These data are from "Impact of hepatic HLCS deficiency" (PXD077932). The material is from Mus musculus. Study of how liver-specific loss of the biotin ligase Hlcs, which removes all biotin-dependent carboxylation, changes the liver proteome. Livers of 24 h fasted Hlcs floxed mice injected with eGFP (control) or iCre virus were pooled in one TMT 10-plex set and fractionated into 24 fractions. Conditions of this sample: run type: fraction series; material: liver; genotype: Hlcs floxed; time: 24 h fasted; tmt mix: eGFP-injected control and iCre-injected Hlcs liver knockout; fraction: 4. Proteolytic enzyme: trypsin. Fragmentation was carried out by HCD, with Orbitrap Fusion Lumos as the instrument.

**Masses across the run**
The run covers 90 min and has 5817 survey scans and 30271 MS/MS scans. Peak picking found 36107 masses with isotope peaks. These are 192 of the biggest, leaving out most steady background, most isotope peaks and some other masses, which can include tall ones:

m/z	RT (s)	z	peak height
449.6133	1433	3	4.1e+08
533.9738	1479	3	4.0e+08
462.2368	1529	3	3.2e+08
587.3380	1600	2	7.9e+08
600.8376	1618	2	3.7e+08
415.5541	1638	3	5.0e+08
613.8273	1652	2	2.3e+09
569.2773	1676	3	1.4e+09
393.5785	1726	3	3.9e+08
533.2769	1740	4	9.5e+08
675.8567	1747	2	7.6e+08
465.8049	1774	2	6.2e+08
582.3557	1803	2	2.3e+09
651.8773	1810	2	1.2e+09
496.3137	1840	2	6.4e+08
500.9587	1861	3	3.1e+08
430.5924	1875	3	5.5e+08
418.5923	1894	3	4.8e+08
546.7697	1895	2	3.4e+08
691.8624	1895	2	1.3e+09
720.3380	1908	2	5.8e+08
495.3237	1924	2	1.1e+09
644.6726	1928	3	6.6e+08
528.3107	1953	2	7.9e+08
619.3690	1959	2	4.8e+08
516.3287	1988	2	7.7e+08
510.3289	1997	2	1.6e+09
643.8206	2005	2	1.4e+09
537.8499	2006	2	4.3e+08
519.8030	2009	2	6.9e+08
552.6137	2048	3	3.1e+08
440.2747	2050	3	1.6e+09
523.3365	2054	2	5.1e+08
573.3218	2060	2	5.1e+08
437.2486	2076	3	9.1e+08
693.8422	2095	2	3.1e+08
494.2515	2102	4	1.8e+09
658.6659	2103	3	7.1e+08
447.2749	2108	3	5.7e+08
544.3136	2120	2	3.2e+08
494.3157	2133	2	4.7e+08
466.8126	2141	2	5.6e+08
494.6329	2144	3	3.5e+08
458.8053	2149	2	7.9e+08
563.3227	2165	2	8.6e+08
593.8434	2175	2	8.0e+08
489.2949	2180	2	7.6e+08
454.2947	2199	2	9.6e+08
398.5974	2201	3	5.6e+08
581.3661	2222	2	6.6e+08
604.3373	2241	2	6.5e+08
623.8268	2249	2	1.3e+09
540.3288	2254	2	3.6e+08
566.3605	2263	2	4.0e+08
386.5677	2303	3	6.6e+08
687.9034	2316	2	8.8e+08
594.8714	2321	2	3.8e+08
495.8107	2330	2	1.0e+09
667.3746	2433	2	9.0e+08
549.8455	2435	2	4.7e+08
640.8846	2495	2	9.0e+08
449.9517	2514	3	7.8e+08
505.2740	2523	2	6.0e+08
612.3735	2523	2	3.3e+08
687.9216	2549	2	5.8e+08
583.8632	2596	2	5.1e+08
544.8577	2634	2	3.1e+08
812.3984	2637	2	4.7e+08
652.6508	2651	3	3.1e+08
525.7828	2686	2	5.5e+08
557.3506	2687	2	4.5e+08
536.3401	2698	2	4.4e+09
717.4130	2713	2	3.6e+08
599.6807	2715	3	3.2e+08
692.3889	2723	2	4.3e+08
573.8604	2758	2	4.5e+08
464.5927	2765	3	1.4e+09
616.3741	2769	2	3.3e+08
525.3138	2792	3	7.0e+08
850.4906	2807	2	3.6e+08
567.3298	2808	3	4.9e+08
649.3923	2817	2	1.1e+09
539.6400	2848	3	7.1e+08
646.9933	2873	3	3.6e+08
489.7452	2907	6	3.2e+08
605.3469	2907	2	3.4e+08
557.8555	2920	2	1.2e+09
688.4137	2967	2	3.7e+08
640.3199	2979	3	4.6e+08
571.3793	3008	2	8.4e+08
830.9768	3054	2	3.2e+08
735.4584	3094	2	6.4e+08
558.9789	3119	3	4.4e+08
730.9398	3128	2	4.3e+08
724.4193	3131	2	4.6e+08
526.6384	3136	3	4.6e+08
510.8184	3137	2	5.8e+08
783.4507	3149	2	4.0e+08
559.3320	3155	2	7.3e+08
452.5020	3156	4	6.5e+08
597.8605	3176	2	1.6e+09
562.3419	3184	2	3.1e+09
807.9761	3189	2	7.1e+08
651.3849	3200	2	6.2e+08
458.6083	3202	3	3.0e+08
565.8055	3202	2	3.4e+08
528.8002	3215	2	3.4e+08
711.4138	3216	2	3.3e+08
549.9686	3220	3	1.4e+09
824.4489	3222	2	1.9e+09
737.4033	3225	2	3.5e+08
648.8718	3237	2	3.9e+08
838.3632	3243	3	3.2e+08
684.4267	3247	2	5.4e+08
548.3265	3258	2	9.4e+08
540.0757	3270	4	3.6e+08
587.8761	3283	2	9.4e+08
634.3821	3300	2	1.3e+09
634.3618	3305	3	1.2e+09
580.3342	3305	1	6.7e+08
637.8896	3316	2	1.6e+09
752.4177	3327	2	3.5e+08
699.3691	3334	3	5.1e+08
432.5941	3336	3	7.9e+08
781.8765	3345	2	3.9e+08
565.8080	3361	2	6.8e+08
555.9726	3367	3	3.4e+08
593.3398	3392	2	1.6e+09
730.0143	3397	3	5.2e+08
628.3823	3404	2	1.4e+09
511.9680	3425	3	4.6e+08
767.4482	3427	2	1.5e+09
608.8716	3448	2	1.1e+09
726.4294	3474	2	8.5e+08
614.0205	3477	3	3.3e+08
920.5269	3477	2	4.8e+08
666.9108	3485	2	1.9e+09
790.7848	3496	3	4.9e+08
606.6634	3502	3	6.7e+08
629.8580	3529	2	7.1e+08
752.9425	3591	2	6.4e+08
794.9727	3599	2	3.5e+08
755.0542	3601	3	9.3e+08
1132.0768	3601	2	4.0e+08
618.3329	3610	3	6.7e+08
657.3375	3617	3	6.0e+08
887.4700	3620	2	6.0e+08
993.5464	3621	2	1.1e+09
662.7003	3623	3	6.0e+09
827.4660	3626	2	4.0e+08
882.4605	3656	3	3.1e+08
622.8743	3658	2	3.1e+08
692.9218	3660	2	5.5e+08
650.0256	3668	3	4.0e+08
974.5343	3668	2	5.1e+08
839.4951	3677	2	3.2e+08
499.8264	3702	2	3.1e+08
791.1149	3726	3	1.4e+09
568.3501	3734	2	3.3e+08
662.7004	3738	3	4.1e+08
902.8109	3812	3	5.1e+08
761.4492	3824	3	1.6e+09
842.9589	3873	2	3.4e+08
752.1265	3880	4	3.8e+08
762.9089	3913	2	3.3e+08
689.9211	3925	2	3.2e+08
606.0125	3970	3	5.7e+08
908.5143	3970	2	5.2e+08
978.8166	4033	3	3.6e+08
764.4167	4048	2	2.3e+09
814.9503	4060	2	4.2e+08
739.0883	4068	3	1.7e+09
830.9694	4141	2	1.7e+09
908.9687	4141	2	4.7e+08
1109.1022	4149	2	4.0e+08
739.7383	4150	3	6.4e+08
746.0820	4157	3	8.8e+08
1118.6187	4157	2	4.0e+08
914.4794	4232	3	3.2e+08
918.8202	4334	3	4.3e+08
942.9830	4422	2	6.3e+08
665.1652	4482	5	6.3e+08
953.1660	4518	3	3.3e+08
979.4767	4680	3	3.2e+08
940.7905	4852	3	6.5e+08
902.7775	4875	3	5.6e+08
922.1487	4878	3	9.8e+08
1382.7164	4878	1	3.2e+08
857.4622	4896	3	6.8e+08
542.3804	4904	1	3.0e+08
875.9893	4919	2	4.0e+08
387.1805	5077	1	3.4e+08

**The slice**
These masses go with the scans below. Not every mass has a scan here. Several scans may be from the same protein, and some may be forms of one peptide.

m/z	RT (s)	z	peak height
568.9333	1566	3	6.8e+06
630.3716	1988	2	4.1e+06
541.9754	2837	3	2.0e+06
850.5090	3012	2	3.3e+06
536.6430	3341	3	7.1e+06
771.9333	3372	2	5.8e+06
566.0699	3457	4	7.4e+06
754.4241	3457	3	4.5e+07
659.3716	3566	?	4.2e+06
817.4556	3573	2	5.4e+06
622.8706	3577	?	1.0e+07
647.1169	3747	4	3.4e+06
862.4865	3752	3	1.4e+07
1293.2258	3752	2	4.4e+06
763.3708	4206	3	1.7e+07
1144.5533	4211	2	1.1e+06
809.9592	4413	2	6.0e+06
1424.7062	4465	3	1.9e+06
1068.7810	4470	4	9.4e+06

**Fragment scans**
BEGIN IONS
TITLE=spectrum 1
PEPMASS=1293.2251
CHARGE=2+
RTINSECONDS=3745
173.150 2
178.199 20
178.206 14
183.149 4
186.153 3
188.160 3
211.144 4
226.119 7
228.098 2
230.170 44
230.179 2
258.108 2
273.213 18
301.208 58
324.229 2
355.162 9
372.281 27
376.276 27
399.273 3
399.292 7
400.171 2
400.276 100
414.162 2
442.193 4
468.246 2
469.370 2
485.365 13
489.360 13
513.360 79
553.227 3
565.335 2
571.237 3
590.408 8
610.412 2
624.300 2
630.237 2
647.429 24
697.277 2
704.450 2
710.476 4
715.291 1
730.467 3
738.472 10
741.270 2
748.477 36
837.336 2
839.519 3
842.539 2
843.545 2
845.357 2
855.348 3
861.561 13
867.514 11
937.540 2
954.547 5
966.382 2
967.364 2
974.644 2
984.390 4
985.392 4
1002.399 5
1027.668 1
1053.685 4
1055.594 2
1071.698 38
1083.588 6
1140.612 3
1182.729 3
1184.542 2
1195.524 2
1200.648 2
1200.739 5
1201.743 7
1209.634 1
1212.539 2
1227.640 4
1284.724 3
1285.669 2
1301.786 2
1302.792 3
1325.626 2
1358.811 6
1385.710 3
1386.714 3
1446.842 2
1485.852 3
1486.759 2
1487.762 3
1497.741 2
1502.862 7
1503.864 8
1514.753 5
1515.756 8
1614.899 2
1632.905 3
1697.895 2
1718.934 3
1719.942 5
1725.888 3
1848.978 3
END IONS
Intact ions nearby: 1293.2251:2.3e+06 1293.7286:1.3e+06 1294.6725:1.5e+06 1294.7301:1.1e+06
Proposed sequence: (+229.16)-AVLPQESEGSGTEPLITGTLK(+229.16), 0.99
Source protein: Protein AMBP (Ambp, Q07456)
Assignments: LP-CO internal (183.149) | LP internal (211.144) | PQ internal (226.119) | cleaved tag (230.170) | QE internal (258.108) | a1 (273.213) | b1 (301.208) | PLI internal (324.229) | PQE internal (355.162) | a2 (372.281) | y1 (376.276) | b2 (400.276) | PQES internal (442.193) | LPQE internal (468.246) | a3 (485.365) | y2 (489.360) | b3 (513.360) | PQESE internal (571.237) | y3 (590.408) | b4 (610.412) | y4 (647.429) | a5 (710.476) | y5-H2O (730.467) | b5 (738.472) | y5 (748.477) | a6 (839.519) | y6-H2O (843.545) | y6 (861.561) | b6 (867.514) | b7 (954.547) | y7 (974.644) | y8-H2O (1053.685) | a8 (1055.594) | y8 (1071.698) | b8 (1083.588) | b9 (1140.612) | y9-H2O (1182.729) | y9 (1200.739) | y9+i (1201.743) | b10-H2O (1209.634) | b10 (1227.640) | precursor-NH3^2 (1284.724) | y10 (1301.786) | y10+i (1302.792) | y11 (1358.811) | b12 (1385.710) | b12+i (1386.714) | a13 (1486.759) | a13+i (1487.762) | y13 (1502.862) | y13+i (1503.864) | b13 (1514.753) | b13+i (1515.756) | y15 (1718.934) | y15+i (1719.942)

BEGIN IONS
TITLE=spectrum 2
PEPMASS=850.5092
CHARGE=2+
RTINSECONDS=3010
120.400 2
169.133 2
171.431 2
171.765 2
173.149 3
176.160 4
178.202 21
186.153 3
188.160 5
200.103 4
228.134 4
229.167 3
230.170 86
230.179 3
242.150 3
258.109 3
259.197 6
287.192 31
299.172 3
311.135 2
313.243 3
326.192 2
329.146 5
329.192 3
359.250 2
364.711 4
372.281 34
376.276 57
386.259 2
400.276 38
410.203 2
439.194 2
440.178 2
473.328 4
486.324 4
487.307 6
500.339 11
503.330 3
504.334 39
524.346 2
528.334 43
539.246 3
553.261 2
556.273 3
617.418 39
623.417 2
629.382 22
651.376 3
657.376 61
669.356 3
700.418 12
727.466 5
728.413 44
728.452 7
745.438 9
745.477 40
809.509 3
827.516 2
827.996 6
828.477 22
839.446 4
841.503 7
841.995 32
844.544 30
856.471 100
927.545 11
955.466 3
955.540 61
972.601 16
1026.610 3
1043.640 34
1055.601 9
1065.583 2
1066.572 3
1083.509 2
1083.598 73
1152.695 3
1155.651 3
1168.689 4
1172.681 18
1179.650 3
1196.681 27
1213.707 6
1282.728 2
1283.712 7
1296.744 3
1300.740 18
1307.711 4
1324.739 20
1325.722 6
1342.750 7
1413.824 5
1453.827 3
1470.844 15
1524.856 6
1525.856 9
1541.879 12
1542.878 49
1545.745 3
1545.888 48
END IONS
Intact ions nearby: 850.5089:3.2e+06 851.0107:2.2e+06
Proposed sequence: (+229.16)-GIQEAQVQLQK(+229.16), 0.99
Source protein: Pyridoxal-dependent decarboxylase domain-containing protein 1 (Pdxdc1, Q99K01)
Assignments: AQ internal (200.103) | QV internal (228.134) | cleaved tag (230.170) | IQ internal (242.150) | QE internal (258.109) | a1 (259.197) | b1 (287.192) | AQV internal (299.172) | QEA-H2O internal (311.135) | QEA internal (329.146) | y1-NH3 (359.250) | a2 (372.281) | y1 (376.276) | b2 (400.276) | y2-H2O (486.324) | y2-NH3 (487.307) | a3 (500.339) | y2 (504.334) | b3 (528.334) | y3 (617.418) | a4 (629.382) | b4 (657.376) | a5 (700.418) | y4-H2O (727.466) | b5 (728.413) | y4-NH3 (728.452) | y4 (745.477) | y5-NH3 (827.516) | a6 (828.477) | b6-NH3 (839.446) | precursor-H2O^2 (841.503) | precursor-NH3^2 (841.995) | y5 (844.544) | b6 (856.471) | a7 (927.545) | b7 (955.540) | y6 (972.601) | y7-NH3 (1026.610) | y7 (1043.640) | a8 (1055.601) | b8-H2O (1065.583) | b8-NH3 (1066.572) | b8 (1083.598) | y8-NH3 (1155.651) | a9 (1168.689) | y8 (1172.681) | b9-NH3 (1179.650) | b9 (1196.681) | y9-H2O (1282.728) | y9-NH3 (1283.712) | a10 (1296.744) | y9 (1300.740) | b10-NH3 (1307.711) | b10 (1324.739) | y10 (1413.824)

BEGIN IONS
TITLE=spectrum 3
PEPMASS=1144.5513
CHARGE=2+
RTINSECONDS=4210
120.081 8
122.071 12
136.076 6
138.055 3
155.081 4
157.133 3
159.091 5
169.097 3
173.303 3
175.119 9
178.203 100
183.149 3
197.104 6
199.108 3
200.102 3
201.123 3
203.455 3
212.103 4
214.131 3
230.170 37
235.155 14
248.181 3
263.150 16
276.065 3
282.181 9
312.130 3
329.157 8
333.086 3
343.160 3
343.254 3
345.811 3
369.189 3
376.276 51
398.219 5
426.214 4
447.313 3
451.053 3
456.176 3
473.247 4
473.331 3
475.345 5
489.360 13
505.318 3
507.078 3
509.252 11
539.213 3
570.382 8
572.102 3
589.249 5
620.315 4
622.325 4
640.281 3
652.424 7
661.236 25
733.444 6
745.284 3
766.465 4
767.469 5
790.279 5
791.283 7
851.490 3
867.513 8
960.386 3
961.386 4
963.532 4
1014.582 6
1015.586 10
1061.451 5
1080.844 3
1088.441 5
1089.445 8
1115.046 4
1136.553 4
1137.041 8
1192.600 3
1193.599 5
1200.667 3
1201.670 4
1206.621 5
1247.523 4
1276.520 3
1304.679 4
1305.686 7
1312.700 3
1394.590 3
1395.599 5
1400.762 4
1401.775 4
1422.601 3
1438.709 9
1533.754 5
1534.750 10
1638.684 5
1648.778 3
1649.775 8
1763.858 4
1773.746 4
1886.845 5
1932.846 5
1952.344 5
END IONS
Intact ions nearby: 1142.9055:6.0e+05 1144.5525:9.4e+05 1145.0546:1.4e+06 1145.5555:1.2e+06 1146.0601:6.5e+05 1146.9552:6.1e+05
Proposed sequence: GRDC(+57.02)GDEVAQWFTNYLK(+229.16), 0.99
Source protein: Mitochondrial amidoxime reducing component 2 (Mtarc2, Q922Q1)
Assignments: imm(F) (120.081) | imm(Y) (136.076) | imm(W) (159.091) | b2-NH3 (197.104) | b2 (214.131) | cleaved tag (230.170) | b3-NH3 (312.130) | b3 (329.157) | DC(+57.02)G internal (333.086) | y1 (376.276) | y2 (489.360) | y3 (652.424) | b6 (661.236) | y4 (766.465) | b7 (790.279) | y5 (867.513) | b9 (960.386) | b9+i (961.386) | y6 (1014.582) | b10 (1088.441) | y7 (1200.667) | y7+i (1201.670)

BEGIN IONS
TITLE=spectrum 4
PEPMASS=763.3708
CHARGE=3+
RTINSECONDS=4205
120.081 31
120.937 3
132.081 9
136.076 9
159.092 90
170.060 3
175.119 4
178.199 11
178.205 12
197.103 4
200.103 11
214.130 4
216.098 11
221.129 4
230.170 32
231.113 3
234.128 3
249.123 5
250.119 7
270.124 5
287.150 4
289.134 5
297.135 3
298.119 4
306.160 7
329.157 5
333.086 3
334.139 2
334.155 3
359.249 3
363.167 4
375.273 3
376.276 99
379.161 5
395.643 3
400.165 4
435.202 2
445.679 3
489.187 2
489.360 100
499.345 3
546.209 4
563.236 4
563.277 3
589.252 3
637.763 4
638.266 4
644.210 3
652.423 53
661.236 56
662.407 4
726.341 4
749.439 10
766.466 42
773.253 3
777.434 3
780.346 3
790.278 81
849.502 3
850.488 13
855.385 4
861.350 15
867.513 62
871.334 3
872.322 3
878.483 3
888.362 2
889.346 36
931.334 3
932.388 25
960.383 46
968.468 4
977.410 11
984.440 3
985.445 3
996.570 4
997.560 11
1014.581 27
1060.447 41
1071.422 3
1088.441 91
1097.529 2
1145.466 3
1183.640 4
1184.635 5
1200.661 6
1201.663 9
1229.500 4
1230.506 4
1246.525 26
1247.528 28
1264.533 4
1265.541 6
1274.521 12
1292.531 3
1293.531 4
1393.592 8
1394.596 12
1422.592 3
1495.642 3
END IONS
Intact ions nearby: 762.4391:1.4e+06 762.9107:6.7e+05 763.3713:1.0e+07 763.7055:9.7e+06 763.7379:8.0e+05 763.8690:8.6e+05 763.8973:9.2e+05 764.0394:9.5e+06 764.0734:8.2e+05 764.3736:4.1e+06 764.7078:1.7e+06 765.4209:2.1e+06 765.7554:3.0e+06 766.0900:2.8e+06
The same neutral mass as scan 3, at another charge and at about the same time. Shared peaks include that scan's b10, y1, y2, y3, y4, y5, y6 and y7.
Proposed sequence: GRDC(+57.02)GDEVAQWFTNYLK(+229.16), 0.99
Source protein: Mitochondrial amidoxime reducing component 2 (Mtarc2, Q922Q1)
Assignments: imm(F) (120.081) | imm(Y) (136.076) | imm(W) (159.092) | b2-NH3 (197.103) | AQ internal (200.103) | b2 (214.130) | TN internal (216.098) | FT-CO internal (221.129) | cleaved tag (230.170) | FT-H2O internal (231.113) | FT internal (249.123) | WF-CO internal (306.160) | b3 (329.157) | DC(+57.02)G internal (333.086) | WF internal (334.155) | y1-NH3 (359.249) | FTN internal (363.167) | y1 (376.276) | TNY internal (379.161) | b7^2 (395.643) | WFT internal (435.202) | b4 (489.187) | y2 (489.360) | b5 (546.209) | b11^2 (637.763) | b11^2+i (638.266) | b6-NH3 (644.210) | y3 (652.423) | b6 (661.236) | y4-NH3 (749.439) | y4 (766.466) | b7-NH3 (773.253) | b7 (790.278) | y5-H2O (849.502) | y5-NH3 (850.488) | a8 (861.350) | y5 (867.513) | b8-H2O (871.334) | b8-NH3 (872.322) | b8 (889.346) | a9 (932.388) | b9 (960.383) | y6-H2O (996.570) | y6-NH3 (997.560) | y6 (1014.581) | a10 (1060.447) | b10-NH3 (1071.422) | b10 (1088.441) | y7-NH3 (1183.640) | y7-NH3+i (1184.635) | y7 (1200.661) | a11 (1246.525) | a11+i (1247.528) | b11 (1274.521)

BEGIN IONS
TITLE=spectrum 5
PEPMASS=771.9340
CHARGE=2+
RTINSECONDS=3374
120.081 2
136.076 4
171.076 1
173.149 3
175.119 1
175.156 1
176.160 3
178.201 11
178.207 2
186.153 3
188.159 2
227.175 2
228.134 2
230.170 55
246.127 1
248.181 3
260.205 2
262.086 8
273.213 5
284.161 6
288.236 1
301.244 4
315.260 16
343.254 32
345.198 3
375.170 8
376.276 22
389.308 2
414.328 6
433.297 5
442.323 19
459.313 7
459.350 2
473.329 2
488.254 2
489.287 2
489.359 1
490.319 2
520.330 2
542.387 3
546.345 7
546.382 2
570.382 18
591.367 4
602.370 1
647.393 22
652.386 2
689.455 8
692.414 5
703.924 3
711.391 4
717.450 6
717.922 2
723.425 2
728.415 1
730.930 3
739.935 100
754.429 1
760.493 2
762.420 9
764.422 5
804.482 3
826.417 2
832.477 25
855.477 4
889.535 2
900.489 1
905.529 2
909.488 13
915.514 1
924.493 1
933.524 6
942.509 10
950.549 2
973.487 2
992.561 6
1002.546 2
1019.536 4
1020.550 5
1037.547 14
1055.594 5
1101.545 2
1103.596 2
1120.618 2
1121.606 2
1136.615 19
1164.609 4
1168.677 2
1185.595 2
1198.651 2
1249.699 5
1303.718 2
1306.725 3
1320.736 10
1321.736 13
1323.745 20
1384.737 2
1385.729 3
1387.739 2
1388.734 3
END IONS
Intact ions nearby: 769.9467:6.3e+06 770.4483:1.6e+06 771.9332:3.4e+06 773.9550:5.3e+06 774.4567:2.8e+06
Proposed sequence: (+229.16)-LVQFDTSM(+15.99)K(+229.16), 0.99
Source protein: Mitochondrial amidoxime reducing component 2 (Mtarc2, Q922Q1)
Assignments: imm(F) (120.081) | cleaved tag (230.170) | a1 (315.260) | b1 (343.254) | y1 (376.276) | a2 (414.328) | b2 (442.323) | y2-CH4SO (459.313) | a3 (542.387) | y3-CH4SO (546.345) | b3 (570.382) | y4-CH4SO (647.393) | a4 (689.455) | y4 (711.391) | b4 (717.450) | precursor-CH4SO^2 (739.935) | y5-CH4SO (762.420) | a5 (804.482) | y5 (826.417) | b5 (832.477) | a6 (905.529) | y6-CH4SO (909.488) | b6-H2O (915.514) | b6 (933.524) | y6 (973.487) | a7 (992.561) | b7-H2O (1002.546) | b7 (1020.550) | y7-CH4SO (1037.547) | y7 (1101.545) | b8-CH4SO (1103.596) | y8-CH4SO (1136.615)

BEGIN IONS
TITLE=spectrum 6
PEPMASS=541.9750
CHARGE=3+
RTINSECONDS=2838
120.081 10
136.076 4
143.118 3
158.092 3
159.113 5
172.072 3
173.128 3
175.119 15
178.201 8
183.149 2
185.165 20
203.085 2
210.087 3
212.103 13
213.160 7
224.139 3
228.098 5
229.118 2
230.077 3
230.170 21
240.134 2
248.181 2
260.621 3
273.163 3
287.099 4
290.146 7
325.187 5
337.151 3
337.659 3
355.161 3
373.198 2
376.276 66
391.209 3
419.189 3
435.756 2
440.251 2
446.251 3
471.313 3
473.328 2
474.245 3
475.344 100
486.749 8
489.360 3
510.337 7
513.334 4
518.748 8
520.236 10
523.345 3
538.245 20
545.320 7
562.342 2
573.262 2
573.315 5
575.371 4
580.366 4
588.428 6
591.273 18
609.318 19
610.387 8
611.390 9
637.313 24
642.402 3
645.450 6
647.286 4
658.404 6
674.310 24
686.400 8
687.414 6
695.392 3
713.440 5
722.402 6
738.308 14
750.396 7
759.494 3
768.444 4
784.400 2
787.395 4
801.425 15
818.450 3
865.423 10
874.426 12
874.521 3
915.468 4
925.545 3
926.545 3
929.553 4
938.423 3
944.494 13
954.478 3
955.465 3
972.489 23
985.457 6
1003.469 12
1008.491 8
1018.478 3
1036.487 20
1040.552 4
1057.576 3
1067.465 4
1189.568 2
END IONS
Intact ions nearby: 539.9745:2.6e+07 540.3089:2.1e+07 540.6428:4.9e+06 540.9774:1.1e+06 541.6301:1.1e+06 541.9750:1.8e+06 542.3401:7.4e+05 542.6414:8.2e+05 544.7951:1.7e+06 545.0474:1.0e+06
Proposed sequence: RFSM(+15.99)VIDNGIVK(+229.16), 0.99
Source protein: Peroxiredoxin-5, mitochondrial (Prdx5, P99029)
Assignments: imm(F) (120.081) | cleaved tag (230.170) | b4-H2O^2 (260.621) | DNG internal (287.099) | b3-H2O (373.198) | y1 (376.276) | b3 (391.209) | b4-CH4SO (474.245) | y2 (475.344) | b9^2 (518.748) | b4-H2O (520.236) | b4 (538.245) | b5-CH4SO (573.315) | y3 (588.428) | a5 (609.318) | b5 (637.313) | y4 (645.450) | b6-CH4SO (686.400) | a6 (722.402) | b6 (750.396) | y5 (759.494) | b7-CH4SO (801.425) | b7 (865.423) | y6 (874.521) | b8-CH4SO (915.468) | b9-CH4SO (972.489) | a9 (1008.491) | b9-H2O (1018.478) | b9 (1036.487)

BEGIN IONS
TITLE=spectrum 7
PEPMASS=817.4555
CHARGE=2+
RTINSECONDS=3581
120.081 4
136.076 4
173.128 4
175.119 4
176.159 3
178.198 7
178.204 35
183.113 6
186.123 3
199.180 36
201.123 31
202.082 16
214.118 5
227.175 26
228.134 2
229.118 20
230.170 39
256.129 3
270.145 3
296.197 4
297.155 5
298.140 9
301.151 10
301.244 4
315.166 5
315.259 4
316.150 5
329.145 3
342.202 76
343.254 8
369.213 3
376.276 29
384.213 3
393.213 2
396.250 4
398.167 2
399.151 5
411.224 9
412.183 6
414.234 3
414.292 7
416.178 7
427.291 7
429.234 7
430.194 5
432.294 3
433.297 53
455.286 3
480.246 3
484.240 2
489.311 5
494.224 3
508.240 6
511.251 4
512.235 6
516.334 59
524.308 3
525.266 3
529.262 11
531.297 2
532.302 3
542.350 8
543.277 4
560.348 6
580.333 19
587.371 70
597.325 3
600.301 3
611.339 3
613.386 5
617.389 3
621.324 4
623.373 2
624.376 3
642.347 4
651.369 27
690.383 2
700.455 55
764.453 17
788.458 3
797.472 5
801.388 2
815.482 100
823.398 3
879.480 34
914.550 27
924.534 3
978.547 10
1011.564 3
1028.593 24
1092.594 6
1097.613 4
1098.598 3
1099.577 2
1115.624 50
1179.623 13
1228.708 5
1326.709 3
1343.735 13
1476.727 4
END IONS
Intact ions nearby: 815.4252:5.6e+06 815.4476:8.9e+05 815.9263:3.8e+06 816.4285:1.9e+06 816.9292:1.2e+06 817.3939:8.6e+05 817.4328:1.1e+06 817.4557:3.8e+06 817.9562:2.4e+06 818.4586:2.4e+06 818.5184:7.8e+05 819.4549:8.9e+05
Proposed sequence: ILDISNVDLAM(+15.99)GK(+229.16), 0.99
Source protein: Mitochondrial import inner membrane translocase subunit TIM44 (Timm44, O35857)
Assignments: a2 (199.180) | b2 (227.175) | cleaved tag (230.170) | ISN-H2O internal (297.155) | DIS-H2O internal (298.140) | SNV internal (301.151) | ISN internal (315.166) | DIS internal (316.150) | NVD internal (329.145) | b3 (342.202) | y1 (376.276) | ISNV internal (414.234) | SNVD internal (416.178) | a4 (427.291) | LDIS internal (429.234) | DISN internal (430.194) | y2 (433.297) | b4 (455.286) | y3-CH4SO (516.334) | b5-H2O (524.308) | y3 (580.333) | y4-CH4SO (587.371) | y4 (651.369) | y5-CH4SO (700.455) | y5 (764.453) | y6-CH4SO (815.482) | y6 (879.480) | y7-CH4SO (914.550) | y7 (978.547) | y8-CH4SO (1028.593) | y8 (1092.594) | y9-CH4SO (1115.624) | y9 (1179.623) | y10-CH4SO (1228.708) | y11-CH4SO (1343.735)

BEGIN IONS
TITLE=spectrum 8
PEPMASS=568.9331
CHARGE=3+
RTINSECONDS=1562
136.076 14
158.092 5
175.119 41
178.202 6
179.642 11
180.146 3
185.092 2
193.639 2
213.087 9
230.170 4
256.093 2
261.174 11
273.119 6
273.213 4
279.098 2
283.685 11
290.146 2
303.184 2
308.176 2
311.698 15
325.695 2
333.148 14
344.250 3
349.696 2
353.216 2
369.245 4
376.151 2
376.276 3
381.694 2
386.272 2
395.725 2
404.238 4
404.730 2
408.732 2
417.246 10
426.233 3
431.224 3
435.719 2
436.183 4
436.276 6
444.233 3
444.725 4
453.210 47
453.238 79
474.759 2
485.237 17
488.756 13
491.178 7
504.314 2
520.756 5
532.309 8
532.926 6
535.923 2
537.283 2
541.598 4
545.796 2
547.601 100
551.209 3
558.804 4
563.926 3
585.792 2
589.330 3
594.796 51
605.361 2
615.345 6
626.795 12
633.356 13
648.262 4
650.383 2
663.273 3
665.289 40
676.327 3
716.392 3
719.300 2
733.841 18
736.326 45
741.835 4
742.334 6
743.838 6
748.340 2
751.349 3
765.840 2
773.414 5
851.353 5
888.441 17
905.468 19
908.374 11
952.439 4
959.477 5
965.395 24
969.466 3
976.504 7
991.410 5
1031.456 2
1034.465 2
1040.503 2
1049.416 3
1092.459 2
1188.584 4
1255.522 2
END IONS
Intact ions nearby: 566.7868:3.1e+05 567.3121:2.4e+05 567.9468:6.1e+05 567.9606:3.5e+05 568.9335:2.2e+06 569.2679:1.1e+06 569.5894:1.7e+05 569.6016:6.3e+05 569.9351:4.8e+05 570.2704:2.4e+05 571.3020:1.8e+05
Proposed sequence: (+229.16)-RYTM(+15.99)GDAPDYDR, 0.99
Source protein: Glutathione S-transferase Mu 4 (Gstm4, Q8R5I6)
Assignments: imm(Y) (136.076) | y1-NH3 (158.092) | y1 (175.119) | b1^2 (193.639) | cleaved tag (230.170) | y2-NH3 (273.119) | y2 (290.146) | b3^2 (325.695) | y5^2 (333.148) | PDY internal (376.151) | b1 (386.272) | y3-NH3 (436.183) | y3 (453.210) | b6^2 (485.237) | PDYD internal (491.178) | b7^2 (520.756) | b2-NH3 (532.309) | precursor-CH4SO^3 (547.601) | y4-NH3 (551.209) | b9^2 (626.795) | b3-NH3 (633.356) | y5-NH3 (648.262) | b3 (650.383) | y5 (665.289) | y6-NH3 (719.300) | y6 (736.326) | b11^2 (765.840) | y7 (851.353) | b6-CH4SO (905.468) | y8 (908.374) | b6-NH3 (952.439) | b6 (969.466) | b7-CH4SO (976.504) | y9-CH4SO (991.410) | b7 (1040.503) | y10-CH4SO (1092.459) | b9-CH4SO (1188.584) | y11-CH4SO (1255.522)

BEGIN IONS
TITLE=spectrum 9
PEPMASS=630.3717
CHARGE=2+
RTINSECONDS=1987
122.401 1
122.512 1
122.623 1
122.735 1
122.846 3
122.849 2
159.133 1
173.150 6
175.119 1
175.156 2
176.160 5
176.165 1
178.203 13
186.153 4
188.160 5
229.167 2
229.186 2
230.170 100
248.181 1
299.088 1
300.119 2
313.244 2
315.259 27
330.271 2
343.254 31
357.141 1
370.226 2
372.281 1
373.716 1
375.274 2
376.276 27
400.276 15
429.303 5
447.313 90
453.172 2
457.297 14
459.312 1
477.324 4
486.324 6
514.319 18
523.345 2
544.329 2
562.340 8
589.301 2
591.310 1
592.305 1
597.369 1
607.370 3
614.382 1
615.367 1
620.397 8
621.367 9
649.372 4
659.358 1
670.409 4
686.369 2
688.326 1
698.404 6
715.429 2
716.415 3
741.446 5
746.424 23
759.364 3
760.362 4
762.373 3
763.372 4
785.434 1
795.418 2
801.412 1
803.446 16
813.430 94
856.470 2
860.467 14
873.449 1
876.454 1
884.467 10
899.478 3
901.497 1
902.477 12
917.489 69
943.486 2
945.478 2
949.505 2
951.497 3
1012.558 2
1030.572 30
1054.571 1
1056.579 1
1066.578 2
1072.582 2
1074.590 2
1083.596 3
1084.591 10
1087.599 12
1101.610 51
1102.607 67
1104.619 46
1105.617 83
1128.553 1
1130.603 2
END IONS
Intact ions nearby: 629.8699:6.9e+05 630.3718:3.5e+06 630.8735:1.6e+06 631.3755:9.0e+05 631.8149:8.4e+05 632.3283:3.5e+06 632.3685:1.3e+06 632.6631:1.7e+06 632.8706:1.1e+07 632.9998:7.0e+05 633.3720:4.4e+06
Proposed sequence: (+229.16)-LGGGPSDAK(+229.16), 0.99
Source protein: RAC-beta serine/threonine-protein kinase (Akt2, Q60823)
Assignments: cleaved tag (230.170) | PSD internal (300.119) | a1 (315.259) | b1 (343.254) | GPSD internal (357.141) | a2 (372.281) | y5^2 (373.716) | y1 (376.276) | b2 (400.276) | a3 (429.303) | y2 (447.313) | b3 (457.297) | a4 (486.324) | b4 (514.319) | y3-H2O (544.329) | y3 (562.340) | precursor-H2O^2 (621.367) | y4 (649.372) | a6 (670.409) | b6 (698.404) | y5 (746.424) | y6-H2O (785.434) | b7-H2O (795.418) | y6 (803.446) | b7 (813.430) | a8 (856.470) | y7 (860.467) | b8 (884.467) | y8-H2O (899.478) | y8 (917.489)

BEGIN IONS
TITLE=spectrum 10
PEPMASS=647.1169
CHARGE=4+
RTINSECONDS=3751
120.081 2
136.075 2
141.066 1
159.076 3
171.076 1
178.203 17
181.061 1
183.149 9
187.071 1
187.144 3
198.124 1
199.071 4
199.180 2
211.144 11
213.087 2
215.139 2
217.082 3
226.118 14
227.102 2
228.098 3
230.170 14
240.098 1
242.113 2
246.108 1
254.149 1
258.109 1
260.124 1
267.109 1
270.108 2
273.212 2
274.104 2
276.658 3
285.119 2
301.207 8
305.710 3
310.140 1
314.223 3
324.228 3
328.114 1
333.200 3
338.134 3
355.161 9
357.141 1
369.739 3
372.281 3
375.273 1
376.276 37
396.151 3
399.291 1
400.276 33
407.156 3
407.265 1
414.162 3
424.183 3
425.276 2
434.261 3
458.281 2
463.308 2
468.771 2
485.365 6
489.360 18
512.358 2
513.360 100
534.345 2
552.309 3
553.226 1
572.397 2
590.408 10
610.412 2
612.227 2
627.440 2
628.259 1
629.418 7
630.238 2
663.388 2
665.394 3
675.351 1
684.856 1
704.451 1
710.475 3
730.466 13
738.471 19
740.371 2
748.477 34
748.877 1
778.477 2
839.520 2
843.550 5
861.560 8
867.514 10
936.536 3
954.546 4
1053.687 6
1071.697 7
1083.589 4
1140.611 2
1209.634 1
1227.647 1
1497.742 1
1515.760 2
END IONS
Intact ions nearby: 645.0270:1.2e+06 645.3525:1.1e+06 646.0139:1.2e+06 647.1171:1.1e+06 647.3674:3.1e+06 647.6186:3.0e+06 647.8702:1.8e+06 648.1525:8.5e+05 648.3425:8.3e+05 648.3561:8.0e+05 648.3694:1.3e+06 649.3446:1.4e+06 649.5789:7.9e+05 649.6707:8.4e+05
The same neutral mass as scan 1, in a different charge state and at about the same time. Recurring here: scan 1's b9, b10, y1, y2, y3, y5, y6 and y8.
Proposed sequence: (+229.16)-AVLPQESEGSGTEPLITGTLK(+229.16), 0.99
Source protein: Protein AMBP (Ambp, Q07456)
Assignments: GT-H2O internal (141.066) | GT internal (159.076) | LP-CO internal (183.149) | EG internal (187.071) | IT-CO internal (187.144) | PQ-CO internal (198.124) | ES-H2O internal (199.071) | LP internal (211.144) | IT internal (215.139) | ES internal (217.082) | PQ internal (226.118) | EP internal (227.102) | SGT-H2O internal (228.098) | cleaved tag (230.170) | QE-H2O internal (240.098) | TGT-H2O internal (242.113) | SGT internal (246.108) | QE internal (258.109) | TGT internal (260.124) | a1 (273.212) | SEG internal (274.104) | b1 (301.207) | PLI internal (324.228) | PQE internal (355.161) | a2 (372.281) | y1 (376.276) | b2 (400.276) | PLIT internal (425.276) | a3 (485.365) | y2 (489.360) | b3 (513.360) | y3-H2O (572.397) | y3 (590.408) | b4 (610.412) | PQESEG internal (628.259) | y4-H2O (629.418) | a5 (710.475) | y5-H2O (730.466) | b5 (738.471) | y5 (748.477) | a6 (839.520) | y6-H2O (843.550) | y6 (861.560) | b6 (867.514) | b7-H2O (936.536) | b7 (954.546) | y8-H2O (1053.687) | y8 (1071.697) | b8 (1083.589) | b9 (1140.611) | b10-H2O (1209.634) | b10 (1227.647)

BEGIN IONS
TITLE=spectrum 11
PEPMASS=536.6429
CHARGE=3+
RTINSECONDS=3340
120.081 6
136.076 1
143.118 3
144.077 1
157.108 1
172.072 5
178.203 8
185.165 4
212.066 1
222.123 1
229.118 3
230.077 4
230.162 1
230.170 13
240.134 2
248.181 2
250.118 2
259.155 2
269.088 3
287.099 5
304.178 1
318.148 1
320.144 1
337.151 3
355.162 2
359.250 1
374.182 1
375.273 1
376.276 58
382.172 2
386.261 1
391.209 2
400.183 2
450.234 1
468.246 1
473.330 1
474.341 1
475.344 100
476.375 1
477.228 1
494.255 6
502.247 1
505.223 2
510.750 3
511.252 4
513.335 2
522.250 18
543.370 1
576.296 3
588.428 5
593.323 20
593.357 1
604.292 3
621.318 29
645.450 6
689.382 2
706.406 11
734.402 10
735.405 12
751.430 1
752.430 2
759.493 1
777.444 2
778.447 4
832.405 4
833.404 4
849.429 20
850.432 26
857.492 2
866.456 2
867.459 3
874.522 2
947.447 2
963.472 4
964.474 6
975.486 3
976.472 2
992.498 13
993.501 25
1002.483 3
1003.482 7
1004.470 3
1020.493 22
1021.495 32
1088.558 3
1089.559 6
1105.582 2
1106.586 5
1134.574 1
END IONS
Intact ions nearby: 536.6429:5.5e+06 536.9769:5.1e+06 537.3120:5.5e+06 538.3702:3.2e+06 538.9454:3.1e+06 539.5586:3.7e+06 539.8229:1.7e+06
Compared with scan 6, the neutral mass is about 16.00 Da lighter. The peaks in common include scan 6's b3, y1, y2, y3, y4, y5 and y6. Moved by the same mass: that scan's b4 to 522.250, b5 to 621.318, b6 to 734.402, b7 to 849.429, b9 to 1020.493.
Proposed sequence: RFSMVIDNGIVK(+229.16), 0.99
Source protein: Peroxiredoxin-5, mitochondrial (Prdx5, P99029)
Assignments: imm(F) (120.081) | b2-NH3^2 (144.077) | NG internal (172.072) | ID internal (229.118) | DN internal (230.077) | cleaved tag (230.170) | DNG internal (287.099) | b2 (304.178) | SMV internal (318.148) | y1-NH3 (359.250) | b3-NH3 (374.182) | y1 (376.276) | b3 (391.209) | IDNG internal (400.183) | y2 (475.344) | a4 (494.255) | b4-NH3 (505.223) | b9^2 (510.750) | b4 (522.250) | y3 (588.428) | a5 (593.323) | b5-NH3 (604.292) | b5 (621.318) | y4 (645.450) | a6 (706.406) | b6 (734.402) | y5 (759.493) | b7-NH3 (832.405) | b7 (849.429) | y6-NH3 (857.492) | y6 (874.522) | b8 (963.472) | a9 (992.498) | b9-H2O (1002.483) | b9 (1020.493)

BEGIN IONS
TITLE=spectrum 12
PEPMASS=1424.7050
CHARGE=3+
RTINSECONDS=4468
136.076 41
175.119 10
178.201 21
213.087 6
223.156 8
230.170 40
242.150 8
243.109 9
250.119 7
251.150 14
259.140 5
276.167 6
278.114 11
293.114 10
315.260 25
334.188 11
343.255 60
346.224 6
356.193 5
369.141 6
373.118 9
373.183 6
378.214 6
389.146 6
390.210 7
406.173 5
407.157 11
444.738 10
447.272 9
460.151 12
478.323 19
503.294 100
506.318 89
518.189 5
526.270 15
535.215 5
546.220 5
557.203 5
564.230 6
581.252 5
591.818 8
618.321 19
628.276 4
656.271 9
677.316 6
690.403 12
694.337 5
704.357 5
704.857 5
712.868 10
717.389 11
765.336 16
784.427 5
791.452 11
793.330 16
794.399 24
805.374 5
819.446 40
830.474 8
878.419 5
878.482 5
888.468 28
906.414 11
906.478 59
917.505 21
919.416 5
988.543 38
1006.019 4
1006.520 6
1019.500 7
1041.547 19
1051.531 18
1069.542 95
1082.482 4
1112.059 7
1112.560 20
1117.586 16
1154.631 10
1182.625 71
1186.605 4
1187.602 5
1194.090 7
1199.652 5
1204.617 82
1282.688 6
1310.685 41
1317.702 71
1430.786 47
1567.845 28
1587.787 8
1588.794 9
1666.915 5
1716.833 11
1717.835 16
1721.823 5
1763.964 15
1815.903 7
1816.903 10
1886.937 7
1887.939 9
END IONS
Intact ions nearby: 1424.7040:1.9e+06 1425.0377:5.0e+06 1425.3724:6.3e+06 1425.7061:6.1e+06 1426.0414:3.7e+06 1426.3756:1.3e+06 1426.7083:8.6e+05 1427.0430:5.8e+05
Proposed sequence: (+229.16)-LYPSESYLQNYEVAYPDC(+57.02)SPVHLISEASLVDLNTR, 0.99
Source protein: Mitochondrial amidoxime reducing component 2 (Mtarc2, Q922Q1)
Assignments: imm(Y) (136.076) | y1 (175.119) | PD internal (213.087) | HL-CO internal (223.156) | cleaved tag (230.170) | LQ internal (242.150) | QN internal (243.109) | NY-CO internal (250.119) | HL internal (251.150) | y2-NH3 (259.140) | y2 (276.167) | NY internal (278.114) | YE internal (293.114) | a1 (315.260) | PVH internal (334.188) | b1 (343.255) | LQN internal (356.193) | PDC(+57.02) internal (373.118) | y3-NH3 (373.183) | NYE-H2O internal (389.146) | y3 (390.210) | QNY internal (406.173) | NYE internal (407.157) | PVHL internal (447.272) | PDC(+57.02)S internal (460.151) | a2 (478.323) | y4 (503.294) | b2 (506.318) | QNYE internal (535.215) | PDC(+57.02)SP internal (557.203) | PSESY internal (564.230) | y5 (618.321) | PDC(+57.02)SPV internal (656.271) | PSESYL internal (677.316) | b4 (690.403) | y6 (717.389) | y14^2 (784.427) | a5 (791.452) | b5 (819.446) | y7 (830.474) | a6 (878.482) | b6-H2O (888.468) | b6 (906.478) | y8 (917.505) | y9 (988.543) | y18^2 (1006.019) | y18^2+i (1006.520) | a7 (1041.547) | b7-H2O (1051.531) | b7 (1069.542) | y20^2 (1112.059) | y10 (1117.586) | a8 (1154.631) | b8 (1182.625) | y11-H2O (1186.605) | y11-NH3 (1187.602) | y11 (1204.617) | a9 (1282.688) | b9 (1310.685) | y12 (1317.702) | y13 (1430.786) | y14 (1567.845) | b11 (1587.787) | b11+i (1588.794) | y15 (1666.915) | b12 (1716.833) | b12+i (1717.835) | b28^2 (1721.823) | y16 (1763.964) | b13 (1815.903) | b13+i (1816.903) | b14 (1886.937) | b14+i (1887.939)

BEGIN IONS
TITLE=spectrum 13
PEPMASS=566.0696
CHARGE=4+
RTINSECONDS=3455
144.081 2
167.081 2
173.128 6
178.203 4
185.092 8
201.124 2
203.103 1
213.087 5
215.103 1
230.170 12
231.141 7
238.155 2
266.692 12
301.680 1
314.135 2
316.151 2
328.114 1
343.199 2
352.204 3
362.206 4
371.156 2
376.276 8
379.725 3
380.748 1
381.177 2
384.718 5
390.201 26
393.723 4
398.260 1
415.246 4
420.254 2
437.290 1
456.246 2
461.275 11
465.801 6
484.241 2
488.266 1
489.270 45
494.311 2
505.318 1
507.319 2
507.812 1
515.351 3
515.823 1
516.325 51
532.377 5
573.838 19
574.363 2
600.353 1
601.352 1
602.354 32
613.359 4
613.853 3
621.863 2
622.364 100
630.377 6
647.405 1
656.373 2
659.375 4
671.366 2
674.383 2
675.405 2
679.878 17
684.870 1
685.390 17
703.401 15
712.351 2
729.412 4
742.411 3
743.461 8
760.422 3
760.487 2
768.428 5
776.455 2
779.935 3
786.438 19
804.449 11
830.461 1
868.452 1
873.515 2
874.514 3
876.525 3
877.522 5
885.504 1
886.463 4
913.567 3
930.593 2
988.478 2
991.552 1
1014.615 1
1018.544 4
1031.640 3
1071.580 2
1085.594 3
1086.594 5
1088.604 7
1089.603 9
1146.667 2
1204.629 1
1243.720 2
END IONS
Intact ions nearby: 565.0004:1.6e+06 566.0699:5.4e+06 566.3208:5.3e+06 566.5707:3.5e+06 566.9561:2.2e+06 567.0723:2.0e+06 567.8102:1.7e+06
Proposed sequence: (+229.16)-C(+57.02)VLTTVDPDTGIIDRK(+229.16), 0.99
Source protein: Mitochondrial amidoxime reducing component 2 (Mtarc2, Q922Q1)
Assignments: TV-CO internal (173.128) | DP-CO internal (185.092) | TV internal (201.124) | TT internal (203.103) | DP internal (213.087) | VD internal (215.103) | cleaved tag (230.170) | y2^2 (266.692) | PDT internal (314.135) | TVD internal (316.151) | DPD internal (328.114) | a1 (362.206) | PDTG internal (371.156) | y1 (376.276) | y4^2 (380.748) | b1 (390.201) | y9^3 (415.246) | y5^2 (437.290) | a2 (461.275) | y6^2 (465.801) | PDTGI internal (484.241) | b2 (489.270) | y7-H2O^2 (507.319) | y7-NH3^2 (507.812) | y2-NH3 (515.351) | y7^2 (516.325) | y2 (532.377) | y8^2 (573.838) | a3 (574.363) | b3 (602.354) | y9-H2O^2 (613.359) | y9-NH3^2 (613.853) | y9^2 (622.364) | y3-NH3 (630.377) | y3 (647.405) | y10-NH3^2 (671.366) | a4 (675.405) | y10^2 (679.878) | b4-H2O (685.390) | b4 (703.401) | y11^2 (729.412) | y4-NH3 (743.461) | y4 (760.487) | a5 (776.455) | y12^2 (779.935) | b5-H2O (786.438) | b5 (804.449) | y13^2 (830.461) | b6-H2O (885.504) | y6-NH3 (913.567) | y6 (930.593) | y7-NH3 (1014.615) | b7 (1018.544) | y7 (1031.640) | y8 (1146.667) | y9 (1243.720)

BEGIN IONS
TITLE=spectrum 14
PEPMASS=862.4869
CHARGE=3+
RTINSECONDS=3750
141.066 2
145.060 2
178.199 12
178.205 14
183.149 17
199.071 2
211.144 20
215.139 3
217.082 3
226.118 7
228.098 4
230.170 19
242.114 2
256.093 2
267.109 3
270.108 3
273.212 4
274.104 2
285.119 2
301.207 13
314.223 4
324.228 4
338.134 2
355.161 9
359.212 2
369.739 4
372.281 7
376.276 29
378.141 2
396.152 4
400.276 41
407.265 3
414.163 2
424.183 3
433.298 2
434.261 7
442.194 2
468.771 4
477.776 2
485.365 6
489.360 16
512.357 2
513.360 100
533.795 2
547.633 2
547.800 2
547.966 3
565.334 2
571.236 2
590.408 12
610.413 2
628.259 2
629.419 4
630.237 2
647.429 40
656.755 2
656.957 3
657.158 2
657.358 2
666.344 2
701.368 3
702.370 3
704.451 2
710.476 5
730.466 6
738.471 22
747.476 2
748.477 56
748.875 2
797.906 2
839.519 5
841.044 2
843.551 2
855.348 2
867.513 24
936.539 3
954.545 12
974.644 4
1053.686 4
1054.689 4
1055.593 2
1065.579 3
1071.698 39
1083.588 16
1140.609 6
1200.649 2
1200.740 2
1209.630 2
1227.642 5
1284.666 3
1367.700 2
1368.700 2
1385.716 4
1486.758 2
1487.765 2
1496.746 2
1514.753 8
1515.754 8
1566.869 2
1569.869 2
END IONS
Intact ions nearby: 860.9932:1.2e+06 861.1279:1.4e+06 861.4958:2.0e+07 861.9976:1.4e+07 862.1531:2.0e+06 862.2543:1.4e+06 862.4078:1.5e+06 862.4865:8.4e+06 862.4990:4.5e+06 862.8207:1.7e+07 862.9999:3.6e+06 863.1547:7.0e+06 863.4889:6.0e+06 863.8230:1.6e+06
Same neutral mass as scan 10, in a different charge state and at about the same time. The peaks in common include scan 10's b8, b9, b10, y1, y2, y3, y5 and y8.
Proposed sequence: (+229.16)-AVLPQESEGSGTEPLITGTLK(+229.16), 0.99
Source protein: Protein AMBP (Ambp, Q07456)
Assignments: GS internal (145.060) | LP-CO internal (183.149) | ES-H2O internal (199.071) | LP internal (211.144) | IT internal (215.139) | ES internal (217.082) | PQ internal (226.118) | cleaved tag (230.170) | SEG-H2O internal (256.093) | a1 (273.212) | SEG internal (274.104) | b1 (301.207) | PLI internal (324.228) | PQE internal (355.161) | a2 (372.281) | y1 (376.276) | b2 (400.276) | PQES internal (442.194) | a3 (485.365) | y2 (489.360) | b3 (513.360) | PQESE internal (571.236) | y3 (590.408) | b4 (610.413) | PQESEG internal (628.259) | y4-H2O (629.419) | y4 (647.429) | a5 (710.476) | y5-H2O (730.466) | b5 (738.471) | y5 (748.477) | a6 (839.519) | y6-H2O (843.551) | b6 (867.513) | b7-H2O (936.539) | b7 (954.545) | y7 (974.644) | y8-H2O (1053.686) | y8-H2O+i (1054.689) | a8 (1055.593) | b8-H2O (1065.579) | y8 (1071.698) | b8 (1083.588) | b9 (1140.609) | y9 (1200.740) | b10-H2O (1209.630) | b10 (1227.642) | b11 (1284.666) | b12-H2O (1367.700) | b12-H2O+i (1368.700) | b12 (1385.716) | a13 (1486.758) | a13+i (1487.765) | b13-H2O (1496.746) | b13 (1514.753) | b13+i (1515.754)

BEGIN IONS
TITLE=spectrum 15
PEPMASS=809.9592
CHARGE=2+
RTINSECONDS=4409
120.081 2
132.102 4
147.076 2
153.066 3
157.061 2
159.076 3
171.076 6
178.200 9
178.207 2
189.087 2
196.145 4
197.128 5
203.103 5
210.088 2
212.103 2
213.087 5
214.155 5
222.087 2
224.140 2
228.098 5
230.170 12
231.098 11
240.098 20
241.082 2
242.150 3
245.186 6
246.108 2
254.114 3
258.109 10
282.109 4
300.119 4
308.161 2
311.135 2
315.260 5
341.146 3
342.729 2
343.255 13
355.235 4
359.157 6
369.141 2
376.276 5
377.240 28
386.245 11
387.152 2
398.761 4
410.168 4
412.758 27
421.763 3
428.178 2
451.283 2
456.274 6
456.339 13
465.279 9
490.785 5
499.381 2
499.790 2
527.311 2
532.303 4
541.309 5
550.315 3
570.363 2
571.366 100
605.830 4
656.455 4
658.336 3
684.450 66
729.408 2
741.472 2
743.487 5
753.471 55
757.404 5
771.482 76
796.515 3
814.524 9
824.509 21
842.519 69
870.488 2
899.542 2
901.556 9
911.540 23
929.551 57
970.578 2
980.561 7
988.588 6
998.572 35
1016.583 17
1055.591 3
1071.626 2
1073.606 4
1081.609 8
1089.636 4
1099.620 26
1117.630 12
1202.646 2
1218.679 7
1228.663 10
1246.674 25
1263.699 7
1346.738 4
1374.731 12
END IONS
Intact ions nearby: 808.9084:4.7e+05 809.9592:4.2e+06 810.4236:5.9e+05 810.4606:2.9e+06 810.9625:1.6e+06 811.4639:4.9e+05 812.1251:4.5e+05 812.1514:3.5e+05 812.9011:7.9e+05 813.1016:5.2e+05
Proposed sequence: (+229.16)-LLDISASSTEQIL, 0.99
Source protein: Mitochondrial import inner membrane translocase subunit TIM44 (Timm44, O35857)
Assignments: y1 (132.102) | SA internal (159.076) | ST-H2O internal (171.076) | ST internal (189.087) | TE-CO internal (203.103) | TE-H2O internal (213.087) | QI-CO internal (214.155) | SAS-H2O internal (228.098) | cleaved tag (230.170) | TE internal (231.098) | EQ-H2O internal (240.098) | QI internal (242.150) | y2 (245.186) | SAS internal (246.108) | EQ internal (258.109) | a1 (315.260) | TEQ-H2O internal (341.146) | b1 (343.255) | y3-H2O (355.235) | TEQ internal (359.157) | b2 (456.339) | b3 (571.366) | a4 (656.455) | b4 (684.450) | a5 (743.487) | b5-H2O (753.471) | b5 (771.482) | a6 (814.524) | b6-H2O (824.509) | b6 (842.519) | a7 (901.556) | b7-H2O (911.540) | b7 (929.551) | a8 (988.588) | b8-H2O (998.572) | b8 (1016.583) | a9 (1089.636) | b9-H2O (1099.620) | b9 (1117.630) | a10 (1218.679) | b10-H2O (1228.663) | b10 (1246.674) | a11 (1346.738) | b11 (1374.731)

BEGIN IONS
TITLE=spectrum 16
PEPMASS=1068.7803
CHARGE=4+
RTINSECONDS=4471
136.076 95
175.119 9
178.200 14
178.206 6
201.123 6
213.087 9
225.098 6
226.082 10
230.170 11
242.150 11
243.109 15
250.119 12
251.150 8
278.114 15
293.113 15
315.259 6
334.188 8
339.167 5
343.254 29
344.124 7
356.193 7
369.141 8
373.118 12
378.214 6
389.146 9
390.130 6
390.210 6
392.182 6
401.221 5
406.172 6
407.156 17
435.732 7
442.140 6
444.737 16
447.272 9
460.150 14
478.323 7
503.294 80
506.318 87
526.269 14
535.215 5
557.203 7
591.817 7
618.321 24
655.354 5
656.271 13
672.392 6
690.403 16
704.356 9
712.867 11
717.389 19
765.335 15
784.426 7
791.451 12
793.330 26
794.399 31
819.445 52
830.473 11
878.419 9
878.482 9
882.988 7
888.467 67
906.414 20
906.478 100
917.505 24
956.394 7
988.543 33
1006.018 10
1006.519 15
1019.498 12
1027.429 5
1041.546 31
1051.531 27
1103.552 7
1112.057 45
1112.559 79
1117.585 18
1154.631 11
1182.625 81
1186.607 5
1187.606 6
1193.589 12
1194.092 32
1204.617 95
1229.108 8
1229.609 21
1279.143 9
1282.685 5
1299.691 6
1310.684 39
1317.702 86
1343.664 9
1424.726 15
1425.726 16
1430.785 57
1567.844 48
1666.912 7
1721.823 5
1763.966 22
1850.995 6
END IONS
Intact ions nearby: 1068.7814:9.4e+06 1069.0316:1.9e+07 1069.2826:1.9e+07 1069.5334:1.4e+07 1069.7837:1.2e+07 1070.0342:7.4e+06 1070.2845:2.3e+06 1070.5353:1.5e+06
Same neutral mass as scan 12, at another charge and at about the same time. The peaks in common include scan 12's y12, y13, y14, y14^2, y15, y16, y18^2 and y20^2.
Proposed sequence: (+229.16)-LYPSESYLQNYEVAYPDC(+57.02)SPVHLISEASLVDLNTR, 0.99
Source protein: Mitochondrial amidoxime reducing component 2 (Mtarc2, Q922Q1)
Assignments: imm(Y) (136.076) | y1 (175.119) | IS internal (201.123) | PD internal (213.087) | cleaved tag (230.170) | LQ internal (242.150) | QN internal (243.109) | NY-CO internal (250.119) | HL internal (251.150) | NY internal (278.114) | YE internal (293.113) | a1 (315.259) | PVH internal (334.188) | b1 (343.254) | LQN internal (356.193) | PDC(+57.02) internal (373.118) | NYE-H2O internal (389.146) | y3 (390.210) | YEV internal (392.182) | QNY internal (406.172) | NYE internal (407.156) | PVHL internal (447.272) | PDC(+57.02)S internal (460.150) | a2 (478.323) | y4 (503.294) | b2 (506.318) | QNYE internal (535.215) | PDC(+57.02)SP internal (557.203) | y5 (618.321) | PDC(+57.02)SPV internal (656.271) | b4-H2O (672.392) | b4 (690.403) | y6 (717.389) | y14^2 (784.426) | a5 (791.451) | b5 (819.445) | y7 (830.473) | a6 (878.482) | b6-H2O (888.467) | b6 (906.478) | y8 (917.505) | y9 (988.543) | y18^2 (1006.018) | y18^2+i (1006.519) | b7-H2O (1051.531) | y20-NH3^2 (1103.552) | y20^2 (1112.057) | y20^2+i (1112.559) | y10 (1117.585) | a8 (1154.631) | b8 (1182.625) | y11-H2O (1186.607) | y11-H2O+i (1187.606) | y21^2 (1193.589) | y21^2+i (1194.092) | y11 (1204.617) | y22^2 (1229.108) | y22^2+i (1229.609) | a9 (1282.685) | y12-H2O (1299.691) | b9 (1310.684) | y12 (1317.702) | b10 (1424.726) | b10+i (1425.726) | y13 (1430.785) | y14 (1567.844) | y15 (1666.912) | b28^2 (1721.823) | y16 (1763.966) | y17 (1850.995)

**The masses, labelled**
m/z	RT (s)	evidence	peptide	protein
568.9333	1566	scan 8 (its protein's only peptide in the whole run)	(+229.16)-RYTM(+15.99)GDAPDYDR	Gstm4 (rests on one peptide)
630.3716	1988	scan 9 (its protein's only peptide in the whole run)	(+229.16)-LGGGPSDAK(+229.16)	Akt2 (rests on one peptide)
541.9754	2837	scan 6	RFSM(+15.99)VIDNGIVK(+229.16)	Prdx5
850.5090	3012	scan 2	(+229.16)-GIQEAQVQLQK(+229.16)	Pdxdc1
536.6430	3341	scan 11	RFSMVIDNGIVK(+229.16)	Prdx5
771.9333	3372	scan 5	(+229.16)-LVQFDTSM(+15.99)K(+229.16)	Mtarc2
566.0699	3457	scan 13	(+229.16)-C(+57.02)VLTTVDPDTGIIDRK(+229.16)	Mtarc2
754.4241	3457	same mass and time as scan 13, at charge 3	(+229.16)-C(+57.02)VLTTVDPDTGIIDRK(+229.16)	Mtarc2
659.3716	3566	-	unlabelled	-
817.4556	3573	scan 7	ILDISNVDLAM(+15.99)GK(+229.16)	Timm44
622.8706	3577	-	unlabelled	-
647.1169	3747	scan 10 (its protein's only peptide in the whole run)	(+229.16)-AVLPQESEGSGTEPLITGTLK(+229.16)	Ambp (rests on one peptide)
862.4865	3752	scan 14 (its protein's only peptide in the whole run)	(+229.16)-AVLPQESEGSGTEPLITGTLK(+229.16)	Ambp (rests on one peptide)
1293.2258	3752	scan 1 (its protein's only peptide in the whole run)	(+229.16)-AVLPQESEGSGTEPLITGTLK(+229.16)	Ambp (rests on one peptide)
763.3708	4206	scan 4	GRDC(+57.02)GDEVAQWFTNYLK(+229.16)	Mtarc2
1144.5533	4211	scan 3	GRDC(+57.02)GDEVAQWFTNYLK(+229.16)	Mtarc2
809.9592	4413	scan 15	(+229.16)-LLDISASSTEQIL	Timm44
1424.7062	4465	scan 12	(+229.16)-LYPSESYLQNYEVAYPDC(+57.02)SPVHLISEASLVDLNTR	Mtarc2
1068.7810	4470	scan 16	(+229.16)-LYPSESYLQNYEVAYPDC(+57.02)SPVHLISEASLVDLNTR	Mtarc2

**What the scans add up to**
- Scans 3, 4, 5, 12, 13 and 16: 4 peptides of Mitochondrial amidoxime reducing component 2 (Mtarc2, Q922Q1). These scans cover residues 157-173, 179-187, 194-228 and 274-289 of its 338 residues.
- Scans 7 and 15: 2 peptides of Mitochondrial import inner membrane translocase subunit TIM44 (Timm44, O35857). These scans cover residues 369-381 and 440-452 of its 452 residues.